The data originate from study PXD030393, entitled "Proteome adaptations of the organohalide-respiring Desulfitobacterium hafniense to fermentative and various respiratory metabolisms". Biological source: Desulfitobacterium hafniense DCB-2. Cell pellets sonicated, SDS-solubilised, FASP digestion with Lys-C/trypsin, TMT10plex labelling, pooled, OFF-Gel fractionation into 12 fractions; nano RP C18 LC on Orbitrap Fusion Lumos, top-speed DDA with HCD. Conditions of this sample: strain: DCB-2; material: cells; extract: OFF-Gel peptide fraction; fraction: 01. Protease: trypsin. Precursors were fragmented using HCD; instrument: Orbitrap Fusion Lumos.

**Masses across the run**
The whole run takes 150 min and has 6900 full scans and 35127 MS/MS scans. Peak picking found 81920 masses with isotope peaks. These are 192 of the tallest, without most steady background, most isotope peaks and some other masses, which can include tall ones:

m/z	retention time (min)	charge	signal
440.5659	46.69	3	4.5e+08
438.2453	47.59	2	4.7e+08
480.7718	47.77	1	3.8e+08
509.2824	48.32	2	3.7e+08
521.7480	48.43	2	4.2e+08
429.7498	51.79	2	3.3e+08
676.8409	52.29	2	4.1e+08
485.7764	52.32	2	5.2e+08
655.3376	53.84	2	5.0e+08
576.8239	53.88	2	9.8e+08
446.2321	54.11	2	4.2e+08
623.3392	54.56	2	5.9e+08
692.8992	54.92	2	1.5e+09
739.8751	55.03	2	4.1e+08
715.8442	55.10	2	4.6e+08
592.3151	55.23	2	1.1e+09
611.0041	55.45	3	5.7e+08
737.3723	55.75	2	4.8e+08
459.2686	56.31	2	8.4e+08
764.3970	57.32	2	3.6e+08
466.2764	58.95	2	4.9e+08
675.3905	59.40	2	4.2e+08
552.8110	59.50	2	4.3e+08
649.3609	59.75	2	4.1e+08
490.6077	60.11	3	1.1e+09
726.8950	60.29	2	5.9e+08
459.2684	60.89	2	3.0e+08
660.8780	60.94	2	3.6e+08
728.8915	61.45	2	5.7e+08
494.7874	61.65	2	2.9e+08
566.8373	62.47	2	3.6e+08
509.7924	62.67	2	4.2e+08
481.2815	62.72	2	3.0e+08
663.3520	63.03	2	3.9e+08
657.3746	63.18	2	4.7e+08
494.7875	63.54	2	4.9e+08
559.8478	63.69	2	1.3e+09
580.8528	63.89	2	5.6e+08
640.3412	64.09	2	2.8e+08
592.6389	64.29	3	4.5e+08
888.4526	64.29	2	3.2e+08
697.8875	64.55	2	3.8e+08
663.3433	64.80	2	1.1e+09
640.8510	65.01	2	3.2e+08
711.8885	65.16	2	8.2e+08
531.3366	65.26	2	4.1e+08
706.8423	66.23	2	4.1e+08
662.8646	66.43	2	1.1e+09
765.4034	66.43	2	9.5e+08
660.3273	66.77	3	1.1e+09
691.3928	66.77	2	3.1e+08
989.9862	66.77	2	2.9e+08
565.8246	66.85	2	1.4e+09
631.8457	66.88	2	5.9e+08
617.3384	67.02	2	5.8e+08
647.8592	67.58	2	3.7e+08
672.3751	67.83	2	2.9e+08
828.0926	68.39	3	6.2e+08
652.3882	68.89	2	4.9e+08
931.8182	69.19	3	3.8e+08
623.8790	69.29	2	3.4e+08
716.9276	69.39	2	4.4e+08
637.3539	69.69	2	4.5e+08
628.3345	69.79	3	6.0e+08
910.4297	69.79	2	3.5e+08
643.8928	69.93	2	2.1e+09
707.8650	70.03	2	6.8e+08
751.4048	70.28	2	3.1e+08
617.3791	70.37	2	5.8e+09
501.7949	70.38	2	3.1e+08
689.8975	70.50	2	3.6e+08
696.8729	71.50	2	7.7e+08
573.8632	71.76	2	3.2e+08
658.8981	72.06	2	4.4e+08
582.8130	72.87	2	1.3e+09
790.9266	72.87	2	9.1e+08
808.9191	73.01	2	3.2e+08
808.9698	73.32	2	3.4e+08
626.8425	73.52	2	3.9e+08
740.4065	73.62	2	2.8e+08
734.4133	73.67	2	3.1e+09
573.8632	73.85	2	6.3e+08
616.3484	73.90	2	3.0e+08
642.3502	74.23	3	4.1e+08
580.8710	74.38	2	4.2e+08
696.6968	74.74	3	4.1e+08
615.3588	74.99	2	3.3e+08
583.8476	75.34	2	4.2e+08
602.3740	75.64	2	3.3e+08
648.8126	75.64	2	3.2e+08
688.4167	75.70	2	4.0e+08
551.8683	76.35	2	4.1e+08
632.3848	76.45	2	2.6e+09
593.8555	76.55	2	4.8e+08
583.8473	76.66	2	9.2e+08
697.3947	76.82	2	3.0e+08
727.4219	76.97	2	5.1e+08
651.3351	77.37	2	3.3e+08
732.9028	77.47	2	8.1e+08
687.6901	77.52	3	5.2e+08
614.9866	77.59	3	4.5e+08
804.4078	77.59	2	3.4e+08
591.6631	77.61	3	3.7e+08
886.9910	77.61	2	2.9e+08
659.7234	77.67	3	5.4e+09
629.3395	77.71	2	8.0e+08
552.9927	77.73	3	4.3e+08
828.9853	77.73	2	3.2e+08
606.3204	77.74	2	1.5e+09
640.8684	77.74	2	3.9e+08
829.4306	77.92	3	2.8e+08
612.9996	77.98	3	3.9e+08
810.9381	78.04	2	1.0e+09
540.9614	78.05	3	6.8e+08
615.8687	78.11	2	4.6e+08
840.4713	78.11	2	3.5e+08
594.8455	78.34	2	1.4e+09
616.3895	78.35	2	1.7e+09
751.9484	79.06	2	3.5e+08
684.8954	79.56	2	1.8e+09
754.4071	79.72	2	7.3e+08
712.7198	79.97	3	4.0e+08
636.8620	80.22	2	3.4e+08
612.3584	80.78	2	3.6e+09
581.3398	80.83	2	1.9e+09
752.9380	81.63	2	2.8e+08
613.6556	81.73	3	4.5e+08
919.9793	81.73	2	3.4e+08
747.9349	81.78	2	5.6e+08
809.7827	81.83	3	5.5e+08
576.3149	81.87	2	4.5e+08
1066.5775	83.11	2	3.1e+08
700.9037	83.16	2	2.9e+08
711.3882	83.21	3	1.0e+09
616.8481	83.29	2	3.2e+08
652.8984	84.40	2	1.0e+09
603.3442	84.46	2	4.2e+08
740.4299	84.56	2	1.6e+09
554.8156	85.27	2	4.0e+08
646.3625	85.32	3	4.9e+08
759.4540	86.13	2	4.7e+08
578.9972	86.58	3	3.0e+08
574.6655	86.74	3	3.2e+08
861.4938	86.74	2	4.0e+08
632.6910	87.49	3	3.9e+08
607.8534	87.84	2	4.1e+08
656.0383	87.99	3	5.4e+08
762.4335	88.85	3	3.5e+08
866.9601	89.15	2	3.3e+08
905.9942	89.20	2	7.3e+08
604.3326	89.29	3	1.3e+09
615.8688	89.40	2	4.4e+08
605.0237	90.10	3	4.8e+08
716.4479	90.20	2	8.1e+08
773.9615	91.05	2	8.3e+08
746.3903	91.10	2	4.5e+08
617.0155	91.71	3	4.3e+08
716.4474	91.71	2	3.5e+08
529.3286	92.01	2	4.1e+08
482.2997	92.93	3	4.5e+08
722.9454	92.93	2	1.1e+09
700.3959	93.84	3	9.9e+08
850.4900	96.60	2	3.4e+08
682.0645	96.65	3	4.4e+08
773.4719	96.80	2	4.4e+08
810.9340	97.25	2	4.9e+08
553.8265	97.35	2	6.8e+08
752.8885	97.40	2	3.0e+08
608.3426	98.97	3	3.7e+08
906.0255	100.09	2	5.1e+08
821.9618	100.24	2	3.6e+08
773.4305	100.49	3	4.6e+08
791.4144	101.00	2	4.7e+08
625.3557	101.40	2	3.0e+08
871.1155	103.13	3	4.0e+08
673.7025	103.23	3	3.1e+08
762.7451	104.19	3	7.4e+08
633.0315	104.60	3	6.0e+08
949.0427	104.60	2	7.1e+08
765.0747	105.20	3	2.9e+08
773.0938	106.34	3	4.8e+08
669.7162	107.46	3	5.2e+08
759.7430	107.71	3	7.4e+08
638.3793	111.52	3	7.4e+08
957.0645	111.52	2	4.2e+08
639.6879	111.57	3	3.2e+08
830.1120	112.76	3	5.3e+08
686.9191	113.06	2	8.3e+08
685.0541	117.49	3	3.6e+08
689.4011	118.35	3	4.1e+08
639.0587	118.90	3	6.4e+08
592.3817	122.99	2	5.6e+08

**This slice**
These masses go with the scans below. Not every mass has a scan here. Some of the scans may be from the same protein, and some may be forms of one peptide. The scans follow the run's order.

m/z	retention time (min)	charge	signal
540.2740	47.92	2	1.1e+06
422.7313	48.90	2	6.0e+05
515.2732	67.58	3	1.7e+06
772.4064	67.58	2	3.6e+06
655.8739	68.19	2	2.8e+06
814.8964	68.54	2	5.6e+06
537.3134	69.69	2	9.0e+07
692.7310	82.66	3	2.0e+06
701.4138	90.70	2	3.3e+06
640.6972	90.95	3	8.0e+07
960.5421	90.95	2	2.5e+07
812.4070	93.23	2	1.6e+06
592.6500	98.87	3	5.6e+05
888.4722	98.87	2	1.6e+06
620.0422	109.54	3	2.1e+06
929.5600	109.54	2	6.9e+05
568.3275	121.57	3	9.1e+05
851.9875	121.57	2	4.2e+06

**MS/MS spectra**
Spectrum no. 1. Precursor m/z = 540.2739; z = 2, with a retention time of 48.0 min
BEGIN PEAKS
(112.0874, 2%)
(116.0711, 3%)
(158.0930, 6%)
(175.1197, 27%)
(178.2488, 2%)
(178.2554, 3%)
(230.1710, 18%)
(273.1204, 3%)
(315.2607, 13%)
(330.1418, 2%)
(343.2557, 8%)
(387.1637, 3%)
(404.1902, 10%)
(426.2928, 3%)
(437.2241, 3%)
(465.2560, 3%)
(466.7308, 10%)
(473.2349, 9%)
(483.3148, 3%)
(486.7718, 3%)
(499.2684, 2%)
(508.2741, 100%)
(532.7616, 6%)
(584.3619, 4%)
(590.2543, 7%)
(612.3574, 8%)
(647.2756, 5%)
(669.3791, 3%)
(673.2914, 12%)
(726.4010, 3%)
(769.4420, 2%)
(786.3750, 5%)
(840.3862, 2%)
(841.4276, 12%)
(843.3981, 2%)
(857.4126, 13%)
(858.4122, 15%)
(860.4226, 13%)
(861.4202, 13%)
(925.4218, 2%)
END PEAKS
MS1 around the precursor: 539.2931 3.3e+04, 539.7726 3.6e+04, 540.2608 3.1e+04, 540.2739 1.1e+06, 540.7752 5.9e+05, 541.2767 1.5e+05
Proposed peptides:
1. [+229.1629]-LM[+15.9949]GEGGDR (prob. 99%)
Labelled peaks: 112.0874 imm. R-17, 158.0930 y1-17, 175.1197 y1, 230.1710 tag ion, 273.1204 y2-17, 315.2607 a1, 330.1418 y3-17, 343.2557 b1, 387.1637 y4-17, 404.1902 y4, 426.2928 b2-64, 483.3148 b3-64, 508.2741 p-64^2, 590.2543 y6, 612.3574 b4-64, 669.3791 b5-64, 673.2914 y7-64, 726.4010 b6-64, 841.4276 b7-64

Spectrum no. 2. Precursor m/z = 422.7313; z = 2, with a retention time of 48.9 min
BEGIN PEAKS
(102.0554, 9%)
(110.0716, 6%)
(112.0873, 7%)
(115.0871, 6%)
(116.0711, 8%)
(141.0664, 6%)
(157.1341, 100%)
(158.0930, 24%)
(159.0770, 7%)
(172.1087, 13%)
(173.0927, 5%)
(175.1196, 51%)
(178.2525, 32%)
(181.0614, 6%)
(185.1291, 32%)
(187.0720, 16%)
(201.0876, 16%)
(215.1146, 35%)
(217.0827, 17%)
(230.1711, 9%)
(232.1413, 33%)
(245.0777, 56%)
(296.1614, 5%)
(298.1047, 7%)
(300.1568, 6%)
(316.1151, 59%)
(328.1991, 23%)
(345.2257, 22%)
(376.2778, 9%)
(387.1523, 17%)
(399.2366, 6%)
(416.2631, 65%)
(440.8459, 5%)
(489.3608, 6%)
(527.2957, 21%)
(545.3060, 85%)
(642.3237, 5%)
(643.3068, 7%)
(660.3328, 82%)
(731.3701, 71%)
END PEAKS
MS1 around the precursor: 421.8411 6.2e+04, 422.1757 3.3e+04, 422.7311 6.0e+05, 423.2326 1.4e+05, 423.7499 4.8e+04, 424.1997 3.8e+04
Proposed peptides:
1. LADEALGR (prob. 99%)
Labelled peaks: 102.0554 imm. E, 112.0873 imm. R-17, 157.1341 a2, 158.0930 y1-17, 159.0770 internal AD-28, 173.0927 internal EA-28, 175.1196 y1, 185.1291 b2, 187.0720 internal AD, 201.0876 internal EA, 215.1146 y2-17, 217.0827 internal DE-28, 232.1413 y2, 245.0777 internal DE, 298.1047 internal ADE-18, 300.1568 b3, 316.1151 internal ADE, 328.1991 y3-17, 345.2257 y3, 387.1523 internal ADEA, 399.2366 y4-17, 416.2631 y4, 527.2957 y5-18, 545.3060 y5, 642.3237 y6-18, 643.3068 y6-17, 660.3328 y6, 731.3701 y7

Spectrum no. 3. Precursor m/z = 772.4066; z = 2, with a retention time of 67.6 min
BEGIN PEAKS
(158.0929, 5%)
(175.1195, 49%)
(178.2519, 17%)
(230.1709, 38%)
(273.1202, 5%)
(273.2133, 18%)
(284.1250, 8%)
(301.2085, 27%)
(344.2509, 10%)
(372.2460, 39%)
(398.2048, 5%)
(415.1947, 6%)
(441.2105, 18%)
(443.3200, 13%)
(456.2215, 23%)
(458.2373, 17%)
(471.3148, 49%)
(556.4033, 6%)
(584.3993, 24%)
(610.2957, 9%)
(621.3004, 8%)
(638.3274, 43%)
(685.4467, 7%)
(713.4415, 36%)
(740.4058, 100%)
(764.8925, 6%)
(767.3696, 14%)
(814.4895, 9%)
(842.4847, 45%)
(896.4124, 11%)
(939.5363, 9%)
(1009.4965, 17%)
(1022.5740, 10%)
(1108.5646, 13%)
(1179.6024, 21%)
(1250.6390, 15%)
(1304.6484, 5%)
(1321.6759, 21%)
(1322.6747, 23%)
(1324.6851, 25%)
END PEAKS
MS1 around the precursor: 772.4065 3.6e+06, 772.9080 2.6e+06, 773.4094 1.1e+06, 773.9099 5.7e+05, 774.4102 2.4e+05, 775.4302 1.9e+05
Proposed peptides:
1. [+229.1629]-AAVIEEPM[+15.9949]PADR (prob. 99%)
Labelled peaks: 158.0929 y1-17, 175.1195 y1, 230.1709 tag ion, 273.1202 y2-17, 273.2133 a1, 284.1250 internal PAD, 301.2085 b1, 344.2509 a2, 372.2460 b2, 441.2105 y4-17, 443.3200 a3, 458.2373 y4, 471.3148 b3, 556.4033 a4, 584.3993 b4, 638.3274 y6-64, 685.4467 a5, 713.4415 b5, 740.4058 p-64^2, 767.3696 y7-64, 814.4895 a6, 842.4847 b6, 896.4124 y8-64, 939.5363 b7, 1009.4965 y9-64, 1022.5740 b8-64, 1108.5646 y10-64, 1179.6024 y11-64

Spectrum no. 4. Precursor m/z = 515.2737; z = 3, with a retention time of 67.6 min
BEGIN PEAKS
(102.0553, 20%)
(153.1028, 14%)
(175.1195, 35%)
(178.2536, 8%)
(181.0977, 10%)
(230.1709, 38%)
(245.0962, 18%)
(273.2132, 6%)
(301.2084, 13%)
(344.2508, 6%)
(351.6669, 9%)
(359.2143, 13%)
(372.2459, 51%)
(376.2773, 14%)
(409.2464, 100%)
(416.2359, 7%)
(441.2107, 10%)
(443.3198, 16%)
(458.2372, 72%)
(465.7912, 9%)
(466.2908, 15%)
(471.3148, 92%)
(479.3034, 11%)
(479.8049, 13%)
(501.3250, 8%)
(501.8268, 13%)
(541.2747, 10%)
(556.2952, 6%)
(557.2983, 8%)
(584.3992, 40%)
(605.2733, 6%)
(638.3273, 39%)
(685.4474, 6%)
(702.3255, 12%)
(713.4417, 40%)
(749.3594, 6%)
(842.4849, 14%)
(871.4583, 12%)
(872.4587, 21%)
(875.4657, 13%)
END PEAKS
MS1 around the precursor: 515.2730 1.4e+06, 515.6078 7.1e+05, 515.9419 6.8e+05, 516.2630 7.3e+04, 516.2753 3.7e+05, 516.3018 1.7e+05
The same neutral mass as scan 3, at another charge and at about the same time. The peaks in common include scan 3's b1, b2, b3, b4, b5, b6, y1 and y4.
Proposed peptides:
1. [+229.1629]-AAVIEEPM[+15.9949]PADR (prob. 99%)
Labelled peaks: 102.0553 imm. E, 175.1195 y1, 181.0977 y3^2, 230.1709 tag ion, 245.0962 internal PM[+15.9949], 273.2132 a1, 301.2084 b1, 344.2508 a2, 351.6669 y6^2, 372.2459 b2, 441.2107 y4-17, 443.3198 a3, 458.2372 y4, 471.3148 b3, 541.2747 y5-64, 584.3992 b4, 605.2733 y5, 638.3273 y6-64, 685.4474 a5, 702.3255 y6, 713.4417 b5, 842.4849 b6

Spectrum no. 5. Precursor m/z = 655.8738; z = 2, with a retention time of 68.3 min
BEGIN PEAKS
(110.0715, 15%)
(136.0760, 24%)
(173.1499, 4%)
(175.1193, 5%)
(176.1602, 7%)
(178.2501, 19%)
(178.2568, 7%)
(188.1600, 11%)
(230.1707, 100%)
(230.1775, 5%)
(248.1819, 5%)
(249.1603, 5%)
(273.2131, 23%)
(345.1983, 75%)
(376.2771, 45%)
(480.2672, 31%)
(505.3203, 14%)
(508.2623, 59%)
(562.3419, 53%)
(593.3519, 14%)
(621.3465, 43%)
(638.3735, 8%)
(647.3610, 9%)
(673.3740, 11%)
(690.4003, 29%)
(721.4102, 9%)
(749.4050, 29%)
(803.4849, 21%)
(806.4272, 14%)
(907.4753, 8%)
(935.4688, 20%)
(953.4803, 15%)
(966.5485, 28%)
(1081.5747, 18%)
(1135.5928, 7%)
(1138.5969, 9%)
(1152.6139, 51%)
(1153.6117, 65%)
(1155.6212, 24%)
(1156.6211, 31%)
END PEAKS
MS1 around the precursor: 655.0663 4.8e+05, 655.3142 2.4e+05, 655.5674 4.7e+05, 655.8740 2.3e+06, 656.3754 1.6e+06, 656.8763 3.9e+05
Proposed peptides:
1. [+229.1629]-DYLQGEK[+229.1629] (prob. 99%)
Labelled peaks: 136.0760 imm. Y, 230.1707 tag ion, 345.1983 b1, 376.2771 y1, 480.2672 a2, 505.3203 y2, 508.2623 b2, 562.3419 y3, 593.3519 a3, 621.3465 b3, 647.3610 p-17^2, 673.3740 y4-17, 690.4003 y4, 721.4102 a4, 749.4050 b4, 803.4849 y5, 806.4272 b5, 907.4753 a6, 935.4688 b6, 966.5485 y6

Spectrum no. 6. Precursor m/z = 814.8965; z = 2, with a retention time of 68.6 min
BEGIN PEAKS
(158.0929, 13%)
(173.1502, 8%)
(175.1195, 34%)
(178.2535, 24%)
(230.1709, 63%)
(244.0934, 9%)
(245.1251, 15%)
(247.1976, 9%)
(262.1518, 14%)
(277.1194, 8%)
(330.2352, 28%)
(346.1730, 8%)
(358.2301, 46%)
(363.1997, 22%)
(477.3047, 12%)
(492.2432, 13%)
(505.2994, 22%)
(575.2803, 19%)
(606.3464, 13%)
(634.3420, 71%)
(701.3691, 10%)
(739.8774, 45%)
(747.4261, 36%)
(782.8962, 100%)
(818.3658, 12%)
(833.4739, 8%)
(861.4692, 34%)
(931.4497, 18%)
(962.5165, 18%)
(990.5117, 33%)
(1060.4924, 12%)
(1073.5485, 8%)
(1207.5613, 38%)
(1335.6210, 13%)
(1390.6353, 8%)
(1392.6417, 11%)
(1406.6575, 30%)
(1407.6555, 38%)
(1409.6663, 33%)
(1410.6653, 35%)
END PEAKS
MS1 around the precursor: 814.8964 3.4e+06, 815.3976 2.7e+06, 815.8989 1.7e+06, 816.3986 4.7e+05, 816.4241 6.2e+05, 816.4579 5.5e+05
Proposed peptides:
1. [+229.1629]-QFEINEM[+15.9949]ETSR (prob. 99%)
Labelled peaks: 158.0929 y1-17, 175.1195 y1, 230.1709 tag ion, 244.0934 internal NE, 245.1251 y2-17, 262.1518 y2, 277.1194 internal FE, 330.2352 a1, 346.1730 y3-17, 358.2301 b1, 363.1997 y3, 477.3047 a2, 492.2432 y4, 505.2994 b2, 575.2803 y5-64, 606.3464 a3, 634.3420 b3, 747.4261 b4, 782.8962 p-64^2, 818.3658 y7-64, 833.4739 a5, 861.4692 b5, 931.4497 y8-64, 962.5165 a6, 990.5117 b6, 1060.4924 y9-64, 1073.5485 b7-64, 1207.5613 y10-64

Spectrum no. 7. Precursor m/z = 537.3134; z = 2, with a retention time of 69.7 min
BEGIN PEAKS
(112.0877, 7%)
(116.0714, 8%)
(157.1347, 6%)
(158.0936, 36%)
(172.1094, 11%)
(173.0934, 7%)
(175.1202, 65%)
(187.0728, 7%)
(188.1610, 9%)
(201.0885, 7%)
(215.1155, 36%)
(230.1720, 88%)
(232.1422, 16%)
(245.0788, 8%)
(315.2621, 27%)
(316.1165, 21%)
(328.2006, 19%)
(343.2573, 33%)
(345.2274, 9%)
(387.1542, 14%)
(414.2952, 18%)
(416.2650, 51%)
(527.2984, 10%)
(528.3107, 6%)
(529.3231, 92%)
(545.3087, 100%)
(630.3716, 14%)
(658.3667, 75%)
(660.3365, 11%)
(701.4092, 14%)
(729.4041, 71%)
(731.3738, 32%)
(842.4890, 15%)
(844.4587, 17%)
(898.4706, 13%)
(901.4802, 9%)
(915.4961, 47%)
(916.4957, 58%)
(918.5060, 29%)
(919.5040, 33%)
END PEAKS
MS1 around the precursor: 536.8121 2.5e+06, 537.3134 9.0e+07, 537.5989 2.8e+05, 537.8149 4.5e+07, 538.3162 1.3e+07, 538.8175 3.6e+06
Relative to scan 2, the neutral mass is about 229.16 Da heavier. The peaks in common include that scan's y1, y2, y3, y4, y5, y6 and y7. Shifted by that mass: scan 2's b2 to 414.2952, b3 to 529.3231.
Proposed peptides:
1. [+229.1629]-LADEALGR (prob. 99%)
Labelled peaks: 112.0877 imm. R-17, 158.0936 y1-17, 173.0934 internal EA-28, 175.1202 y1, 187.0728 internal AD, 201.0885 internal EA, 215.1155 y2-17, 230.1720 tag ion, 232.1422 y2, 245.0788 internal DE, 315.2621 a1, 316.1165 internal ADE, 328.2006 y3-17, 343.2573 b1, 345.2274 y3, 387.1542 internal ADEA, 414.2952 b2, 416.2650 y4, 527.2984 y5-18, 528.3107 p-18^2, 529.3231 b3, 545.3087 y5, 630.3716 a4, 658.3667 b4, 660.3365 y6, 701.4092 a5, 729.4041 b5, 731.3738 y7, 842.4890 b6

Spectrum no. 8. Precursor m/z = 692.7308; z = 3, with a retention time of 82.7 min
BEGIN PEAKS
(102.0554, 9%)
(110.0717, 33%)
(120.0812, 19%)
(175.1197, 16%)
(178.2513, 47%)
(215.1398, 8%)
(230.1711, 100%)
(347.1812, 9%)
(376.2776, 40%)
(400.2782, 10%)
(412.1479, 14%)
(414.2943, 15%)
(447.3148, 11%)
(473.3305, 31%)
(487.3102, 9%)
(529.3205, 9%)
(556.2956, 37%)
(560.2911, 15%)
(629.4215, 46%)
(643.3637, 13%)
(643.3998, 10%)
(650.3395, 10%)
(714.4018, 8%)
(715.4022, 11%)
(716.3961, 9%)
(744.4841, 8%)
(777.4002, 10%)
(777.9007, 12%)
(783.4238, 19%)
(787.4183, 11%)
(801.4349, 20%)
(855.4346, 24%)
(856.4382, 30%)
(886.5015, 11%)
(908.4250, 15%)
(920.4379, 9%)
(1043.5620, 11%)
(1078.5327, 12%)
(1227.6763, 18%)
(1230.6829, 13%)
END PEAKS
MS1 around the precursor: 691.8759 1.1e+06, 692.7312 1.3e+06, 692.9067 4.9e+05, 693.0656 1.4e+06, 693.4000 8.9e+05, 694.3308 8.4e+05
Proposed peptides:
1. [+229.1629]-ENSINIVLTDSEK[+229.1629]R (prob. 60%)
Labelled peaks: 102.0554 imm. E, 175.1197 y1, 230.1711 tag ion, 560.2911 b3, 643.3998 y3-18, 787.4183 b5

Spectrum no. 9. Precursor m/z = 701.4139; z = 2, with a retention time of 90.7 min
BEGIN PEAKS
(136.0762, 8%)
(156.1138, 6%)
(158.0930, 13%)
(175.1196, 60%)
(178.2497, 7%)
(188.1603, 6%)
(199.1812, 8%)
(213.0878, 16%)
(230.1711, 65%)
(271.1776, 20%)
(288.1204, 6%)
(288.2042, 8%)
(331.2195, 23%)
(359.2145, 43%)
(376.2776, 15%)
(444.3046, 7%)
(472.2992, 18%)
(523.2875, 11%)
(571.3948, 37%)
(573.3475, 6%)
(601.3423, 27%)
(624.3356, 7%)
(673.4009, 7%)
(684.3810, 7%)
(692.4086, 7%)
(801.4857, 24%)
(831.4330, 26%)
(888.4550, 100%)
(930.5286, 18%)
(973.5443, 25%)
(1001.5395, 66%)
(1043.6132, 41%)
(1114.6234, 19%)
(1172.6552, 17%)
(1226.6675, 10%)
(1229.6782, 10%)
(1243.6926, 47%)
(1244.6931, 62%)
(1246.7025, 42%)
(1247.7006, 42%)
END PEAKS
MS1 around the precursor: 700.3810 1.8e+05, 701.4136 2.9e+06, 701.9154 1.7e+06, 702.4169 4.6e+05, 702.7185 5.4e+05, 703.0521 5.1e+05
Proposed peptides:
1. [+229.1629]-ELETEGLILR (prob. 99%)
Labelled peaks: 158.0930 y1-17, 175.1196 y1, 230.1711 tag ion, 271.1776 y2-17, 288.1204 internal TEG, 288.2042 y2, 331.2195 a1, 359.2145 b1, 444.3046 a2, 472.2992 b2, 571.3948 y5, 573.3475 a3, 601.3423 b3, 684.3810 b4-18, 692.4086 p-18^2, 801.4857 y7, 831.4330 b5, 888.4550 b6, 930.5286 y8, 973.5443 a7, 1001.5395 b7, 1043.6132 y9, 1114.6234 b8

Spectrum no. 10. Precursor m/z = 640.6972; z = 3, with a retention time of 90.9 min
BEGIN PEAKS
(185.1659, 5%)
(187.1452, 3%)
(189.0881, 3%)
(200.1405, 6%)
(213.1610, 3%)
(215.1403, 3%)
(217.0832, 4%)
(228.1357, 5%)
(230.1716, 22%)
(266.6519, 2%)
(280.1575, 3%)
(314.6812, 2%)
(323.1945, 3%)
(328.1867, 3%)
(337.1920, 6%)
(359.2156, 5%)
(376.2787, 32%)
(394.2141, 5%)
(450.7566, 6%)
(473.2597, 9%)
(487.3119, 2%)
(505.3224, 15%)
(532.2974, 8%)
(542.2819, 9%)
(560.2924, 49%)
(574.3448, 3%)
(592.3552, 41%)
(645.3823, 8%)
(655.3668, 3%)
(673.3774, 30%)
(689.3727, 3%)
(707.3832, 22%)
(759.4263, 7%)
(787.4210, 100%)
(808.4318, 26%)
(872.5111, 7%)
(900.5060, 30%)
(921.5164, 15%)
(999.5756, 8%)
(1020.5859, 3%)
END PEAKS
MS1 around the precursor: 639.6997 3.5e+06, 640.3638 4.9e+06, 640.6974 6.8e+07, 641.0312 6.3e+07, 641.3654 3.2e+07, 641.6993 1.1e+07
Proposed peptides:
1. [+229.1629]-ENSINIVLTDSEK[+229.1629] (prob. 99%)
Labelled peaks: 185.1659 internal IV-28, 187.1452 internal LT-28, 189.0881 internal TD-28, 200.1405 internal IN-28, 213.1610 internal IV, 215.1403 internal LT, 217.0832 internal TD, 228.1357 internal IN, 230.1716 tag ion, 359.2156 b1, 376.2787 y1, 473.2597 b2, 487.3119 y2-18, 505.3224 y2, 532.2974 a3, 542.2819 b3-18, 560.2924 b3, 574.3448 y3-18, 592.3552 y3, 645.3823 a4, 655.3668 b4-18, 673.3774 b4, 689.3727 y4-18, 707.3832 y4, 759.4263 a5, 787.4210 b5, 808.4318 y5, 872.5111 a6, 900.5060 b6, 921.5164 y6, 999.5756 b7, 1020.5859 y7

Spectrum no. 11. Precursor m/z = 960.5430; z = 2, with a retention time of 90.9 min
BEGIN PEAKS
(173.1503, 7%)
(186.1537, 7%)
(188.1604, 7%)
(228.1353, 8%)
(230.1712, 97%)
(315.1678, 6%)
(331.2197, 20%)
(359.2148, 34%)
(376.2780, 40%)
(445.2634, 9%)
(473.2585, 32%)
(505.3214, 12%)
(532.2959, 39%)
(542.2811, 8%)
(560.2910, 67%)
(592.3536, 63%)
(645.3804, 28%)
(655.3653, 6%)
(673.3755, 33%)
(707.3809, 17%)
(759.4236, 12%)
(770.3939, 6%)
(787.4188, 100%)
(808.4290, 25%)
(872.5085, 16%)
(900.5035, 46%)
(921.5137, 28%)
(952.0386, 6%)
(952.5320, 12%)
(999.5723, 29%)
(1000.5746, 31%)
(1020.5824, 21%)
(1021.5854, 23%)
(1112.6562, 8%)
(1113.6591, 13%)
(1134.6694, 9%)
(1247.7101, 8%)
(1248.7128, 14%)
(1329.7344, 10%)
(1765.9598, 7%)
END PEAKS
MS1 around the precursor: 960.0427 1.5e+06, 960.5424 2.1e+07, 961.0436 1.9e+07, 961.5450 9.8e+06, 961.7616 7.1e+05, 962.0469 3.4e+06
Same neutral mass as scan 10, at another charge and at about the same time. Recurring here: scan 10's b7, y1, y2, y3, y4, y5, y6 and y7.
Proposed peptides:
1. [+229.1629]-ENSINIVLTDSEK[+229.1629] (prob. 99%)
Labelled peaks: 228.1353 internal IN, 230.1712 tag ion, 315.1678 internal NSI, 331.2197 a1, 359.2148 b1, 376.2780 y1, 445.2634 a2, 473.2585 b2, 505.3214 y2, 532.2959 a3, 542.2811 b3-18, 560.2910 b3, 592.3536 y3, 645.3804 a4, 655.3653 b4-18, 673.3755 b4, 707.3809 y4, 759.4236 a5, 770.3939 b5-17, 787.4188 b5, 808.4290 y5, 872.5085 a6, 900.5035 b6, 921.5137 y6, 952.0386 p-17^2, 952.5320 p-17^2 isotope, 999.5723 b7, 1000.5746 b7 isotope, 1020.5824 y7, 1021.5854 y7 isotope, 1112.6562 b8, 1247.7101 y9

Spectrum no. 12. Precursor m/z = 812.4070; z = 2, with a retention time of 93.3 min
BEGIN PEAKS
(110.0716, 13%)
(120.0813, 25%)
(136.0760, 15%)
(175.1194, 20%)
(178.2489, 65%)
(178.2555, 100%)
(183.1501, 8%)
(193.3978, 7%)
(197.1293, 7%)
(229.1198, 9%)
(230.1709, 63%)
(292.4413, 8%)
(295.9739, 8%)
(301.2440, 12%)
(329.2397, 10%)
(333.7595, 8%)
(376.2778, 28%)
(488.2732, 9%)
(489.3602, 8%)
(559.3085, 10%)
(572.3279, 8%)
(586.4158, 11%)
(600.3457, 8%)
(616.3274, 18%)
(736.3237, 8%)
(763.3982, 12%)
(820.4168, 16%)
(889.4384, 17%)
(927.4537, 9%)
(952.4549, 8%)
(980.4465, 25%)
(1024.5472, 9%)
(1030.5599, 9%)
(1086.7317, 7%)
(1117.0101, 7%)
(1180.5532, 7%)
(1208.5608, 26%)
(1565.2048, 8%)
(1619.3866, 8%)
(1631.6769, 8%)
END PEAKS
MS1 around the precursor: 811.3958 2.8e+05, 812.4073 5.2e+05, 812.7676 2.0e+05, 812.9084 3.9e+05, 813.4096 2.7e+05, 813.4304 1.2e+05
Proposed peptides:
1. [+229.1629]-NSQGFGC[+57.0215]VEIING (prob. 80%)
Labelled peaks: 120.0813 imm. F, 230.1709 tag ion, 559.3085 b3, 616.3274 b4, 763.3982 b5, 820.4168 b6, 952.4549 a7, 980.4465 b7, 1208.5608 b9

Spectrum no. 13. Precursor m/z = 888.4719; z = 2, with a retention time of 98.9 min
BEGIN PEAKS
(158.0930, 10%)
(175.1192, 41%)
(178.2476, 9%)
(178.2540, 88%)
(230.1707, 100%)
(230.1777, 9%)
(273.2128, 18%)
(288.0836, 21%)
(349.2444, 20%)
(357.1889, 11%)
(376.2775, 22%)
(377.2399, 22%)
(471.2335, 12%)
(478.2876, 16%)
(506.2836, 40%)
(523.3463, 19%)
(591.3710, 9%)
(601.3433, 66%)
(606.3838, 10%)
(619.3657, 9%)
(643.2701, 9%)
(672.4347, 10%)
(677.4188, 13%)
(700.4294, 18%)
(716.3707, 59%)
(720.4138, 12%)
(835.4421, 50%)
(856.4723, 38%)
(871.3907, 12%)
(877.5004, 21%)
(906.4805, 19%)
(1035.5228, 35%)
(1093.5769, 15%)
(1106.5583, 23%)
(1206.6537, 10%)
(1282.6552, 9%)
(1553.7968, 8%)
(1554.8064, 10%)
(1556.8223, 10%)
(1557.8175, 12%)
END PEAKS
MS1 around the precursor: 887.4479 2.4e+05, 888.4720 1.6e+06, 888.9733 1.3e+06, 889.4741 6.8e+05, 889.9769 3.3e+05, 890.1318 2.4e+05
Proposed peptides:
1. [+229.1629]-FELTDAEAM[+15.9949]FK[+229.1629] (prob. 99%)
Labelled peaks: 230.1707 tag ion, 349.2444 a1, 376.2775 y1, 377.2399 b1, 478.2876 a2, 506.2836 b2, 523.3463 y2, 591.3710 a3, 606.3838 y3-64, 619.3657 b3, 677.4188 y4-64, 720.4138 b4, 835.4421 b5, 856.4723 p-64^2, 877.5004 y6-64, 906.4805 b6, 1035.5228 b7, 1093.5769 y8-64, 1106.5583 b8, 1206.6537 y9-64

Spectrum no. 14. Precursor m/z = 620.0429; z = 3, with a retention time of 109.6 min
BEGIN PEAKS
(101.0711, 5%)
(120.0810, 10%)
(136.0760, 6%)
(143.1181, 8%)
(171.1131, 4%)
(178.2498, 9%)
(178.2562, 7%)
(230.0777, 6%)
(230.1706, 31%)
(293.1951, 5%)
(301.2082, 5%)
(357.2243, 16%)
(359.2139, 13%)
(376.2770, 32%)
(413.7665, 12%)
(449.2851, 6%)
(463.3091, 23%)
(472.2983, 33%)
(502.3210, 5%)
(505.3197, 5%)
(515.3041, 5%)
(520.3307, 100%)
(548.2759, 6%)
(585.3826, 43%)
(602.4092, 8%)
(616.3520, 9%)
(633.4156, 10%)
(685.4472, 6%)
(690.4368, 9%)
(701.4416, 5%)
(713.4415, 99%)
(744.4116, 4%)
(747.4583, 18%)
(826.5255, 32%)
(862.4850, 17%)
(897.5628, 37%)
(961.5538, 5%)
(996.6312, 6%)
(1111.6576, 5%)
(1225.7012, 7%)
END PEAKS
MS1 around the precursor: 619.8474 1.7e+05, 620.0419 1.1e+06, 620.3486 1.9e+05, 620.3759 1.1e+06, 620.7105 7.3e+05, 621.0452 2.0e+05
Proposed peptides:
1. [+229.1629]-ELLQLAVDGGIGSK[+229.1629] (prob. 99%)
Labelled peaks: 101.0711 imm. Q, 143.1181 internal AV-28, 171.1131 internal AV, 230.0777 internal DGG, 230.1706 tag ion, 359.2139 b1, 376.2770 y1, 463.3091 y2, 472.2983 b2, 502.3210 y3-18, 520.3307 y3, 585.3826 b3, 633.4156 y4, 685.4472 a4, 690.4368 y5, 713.4415 b4, 747.4583 y6, 826.5255 b5, 862.4850 y7, 897.5628 b6, 961.5538 y8, 996.6312 b7, 1111.6576 b8, 1225.7012 b10

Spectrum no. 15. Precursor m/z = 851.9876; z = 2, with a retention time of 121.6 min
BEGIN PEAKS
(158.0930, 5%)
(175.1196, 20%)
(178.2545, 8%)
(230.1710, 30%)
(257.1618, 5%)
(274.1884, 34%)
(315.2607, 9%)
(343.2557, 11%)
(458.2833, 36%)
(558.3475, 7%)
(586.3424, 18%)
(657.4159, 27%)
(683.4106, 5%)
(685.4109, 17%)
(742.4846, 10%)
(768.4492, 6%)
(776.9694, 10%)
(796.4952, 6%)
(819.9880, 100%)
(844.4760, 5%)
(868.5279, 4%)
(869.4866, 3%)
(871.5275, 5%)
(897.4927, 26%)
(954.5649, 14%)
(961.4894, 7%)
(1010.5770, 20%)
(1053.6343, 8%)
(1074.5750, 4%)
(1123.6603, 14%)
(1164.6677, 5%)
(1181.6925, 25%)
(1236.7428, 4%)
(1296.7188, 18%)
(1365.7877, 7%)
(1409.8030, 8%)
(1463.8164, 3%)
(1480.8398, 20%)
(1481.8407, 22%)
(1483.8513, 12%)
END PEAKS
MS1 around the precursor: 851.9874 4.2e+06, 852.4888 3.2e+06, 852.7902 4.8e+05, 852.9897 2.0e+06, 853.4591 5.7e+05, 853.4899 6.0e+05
Proposed peptides:
1. [+229.1629]-LDQVM[+15.9949]ELLLEVR (prob. 99%)
Labelled peaks: 158.0930 y1-17, 175.1196 y1, 230.1710 tag ion, 257.1618 y2-17, 274.1884 y2, 315.2607 a1, 343.2557 b1, 458.2833 b2, 558.3475 a3, 586.3424 b3, 657.4159 a4, 685.4109 b4, 742.4846 y6, 768.4492 b5-64, 819.9880 p-64^2, 871.5275 y7, 897.4927 b6-64, 954.5649 y8-64, 961.4894 b6, 1010.5770 b7-64, 1053.6343 y9-64, 1074.5750 b7, 1123.6603 b8-64, 1181.6925 y10-64, 1236.7428 b9-64, 1296.7188 y11-64, 1365.7877 b10-64

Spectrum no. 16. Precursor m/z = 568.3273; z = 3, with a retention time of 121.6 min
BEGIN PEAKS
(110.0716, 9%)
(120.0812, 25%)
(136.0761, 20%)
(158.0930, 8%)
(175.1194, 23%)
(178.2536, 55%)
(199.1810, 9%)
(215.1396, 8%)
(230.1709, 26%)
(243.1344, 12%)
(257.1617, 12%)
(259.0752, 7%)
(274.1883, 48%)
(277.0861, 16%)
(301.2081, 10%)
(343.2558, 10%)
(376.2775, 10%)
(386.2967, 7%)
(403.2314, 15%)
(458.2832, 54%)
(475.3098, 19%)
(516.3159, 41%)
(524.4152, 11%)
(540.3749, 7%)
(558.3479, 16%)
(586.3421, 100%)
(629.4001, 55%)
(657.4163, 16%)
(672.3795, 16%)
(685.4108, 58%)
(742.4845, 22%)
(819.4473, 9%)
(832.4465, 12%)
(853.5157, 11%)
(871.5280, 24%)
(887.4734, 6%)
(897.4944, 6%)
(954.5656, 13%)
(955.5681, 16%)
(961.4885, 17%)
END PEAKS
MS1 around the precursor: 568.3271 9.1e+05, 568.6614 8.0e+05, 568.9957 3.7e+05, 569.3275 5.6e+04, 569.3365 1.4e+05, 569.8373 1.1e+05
Same neutral mass as scan 15, in a different charge state and at about the same time. Recurring here: scan 15's b2, b3, b4, b6, y1, y2, y6 and y7.
Proposed peptides:
1. [+229.1629]-LDQVM[+15.9949]ELLLEVR (prob. 99%)
Labelled peaks: 158.0930 y1-17, 175.1194 y1, 215.1396 internal EL-28, 230.1709 tag ion, 243.1344 internal EL, 257.1617 y2-17, 259.0752 internal M[+15.9949]E-18, 274.1883 y2, 277.0861 internal M[+15.9949]E, 343.2558 b1, 403.2314 y3, 458.2832 b2, 516.3159 y4, 558.3479 a3, 586.3421 b3, 629.4001 y5, 657.4163 a4, 685.4108 b4, 742.4845 y6, 832.4465 b5, 853.5157 y7-18, 871.5280 y7, 897.4944 b6-64, 954.5656 y8-64, 961.4885 b6

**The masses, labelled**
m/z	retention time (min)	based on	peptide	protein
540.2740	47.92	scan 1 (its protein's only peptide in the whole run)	[+229.1629]-LM[+15.9949]GEGGDR	xerC (rests on one peptide)
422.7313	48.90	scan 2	LADEALGR	cysS
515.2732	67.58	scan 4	[+229.1629]-AAVIEEPM[+15.9949]PADR	Uncharacterized protein (B8FV09)
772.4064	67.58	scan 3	[+229.1629]-AAVIEEPM[+15.9949]PADR	Uncharacterized protein (B8FV09)
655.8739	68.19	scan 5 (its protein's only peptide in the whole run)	[+229.1629]-DYLQGEK[+229.1629]	HTH cro/C1-type domain-containing protein (B8G0K6) (rests on one peptide)
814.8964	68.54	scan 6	[+229.1629]-QFEINEM[+15.9949]ETSR	Uncharacterized protein (B8FV09)
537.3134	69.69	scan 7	[+229.1629]-LADEALGR	cysS
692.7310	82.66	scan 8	[+229.1629]-ENSINIVLTDSEK[+229.1629]R (uncertain)	Uncharacterized protein (B8FX14), if the peptide is right
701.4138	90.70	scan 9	[+229.1629]-ELETEGLILR	GCN5-related N-acetyltransferase (B8G1A1)
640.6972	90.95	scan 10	[+229.1629]-ENSINIVLTDSEK[+229.1629]	Uncharacterized protein (B8FX14)
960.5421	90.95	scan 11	[+229.1629]-ENSINIVLTDSEK[+229.1629]	Uncharacterized protein (B8FX14)
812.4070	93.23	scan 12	[+229.1629]-NSQGFGC[+57.0215]VEIING (uncertain)	CRISPR-associated endoribonuclease (B8FSG8), if the peptide is right
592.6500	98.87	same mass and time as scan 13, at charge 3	[+229.1629]-FELTDAEAM[+15.9949]FK[+229.1629]	GCN5-related N-acetyltransferase (B8G1A1)
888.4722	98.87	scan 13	[+229.1629]-FELTDAEAM[+15.9949]FK[+229.1629]	GCN5-related N-acetyltransferase (B8G1A1)
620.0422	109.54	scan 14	[+229.1629]-ELLQLAVDGGIGSK[+229.1629]	CRISPR-associated endoribonuclease (B8FSG8)
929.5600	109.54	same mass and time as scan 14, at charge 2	[+229.1629]-ELLQLAVDGGIGSK[+229.1629]	CRISPR-associated endoribonuclease (B8FSG8)
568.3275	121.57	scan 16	[+229.1629]-LDQVM[+15.9949]ELLLEVR	cysS
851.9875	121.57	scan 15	[+229.1629]-LDQVM[+15.9949]ELLLEVR	cysS

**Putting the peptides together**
- Scans 2, 7, 15 and 16: 2 peptides of Cysteine--tRNA ligase (cysS, B8G1U2). These scans cover residues 326-333 and 428-439 of its 477 residues.
- Scans 3, 4 and 6: 2 peptides of Uncharacterized protein (Dhaf_0589, B8FV09). These scans cover residues 103-113 and 315-326 of its 347 residues.
- Scans 9 and 13: 2 peptides of GCN5-related N-acetyltransferase (Dhaf_1259, B8G1A1). These scans cover residues 8-17 and 19-29 of its 189 residues.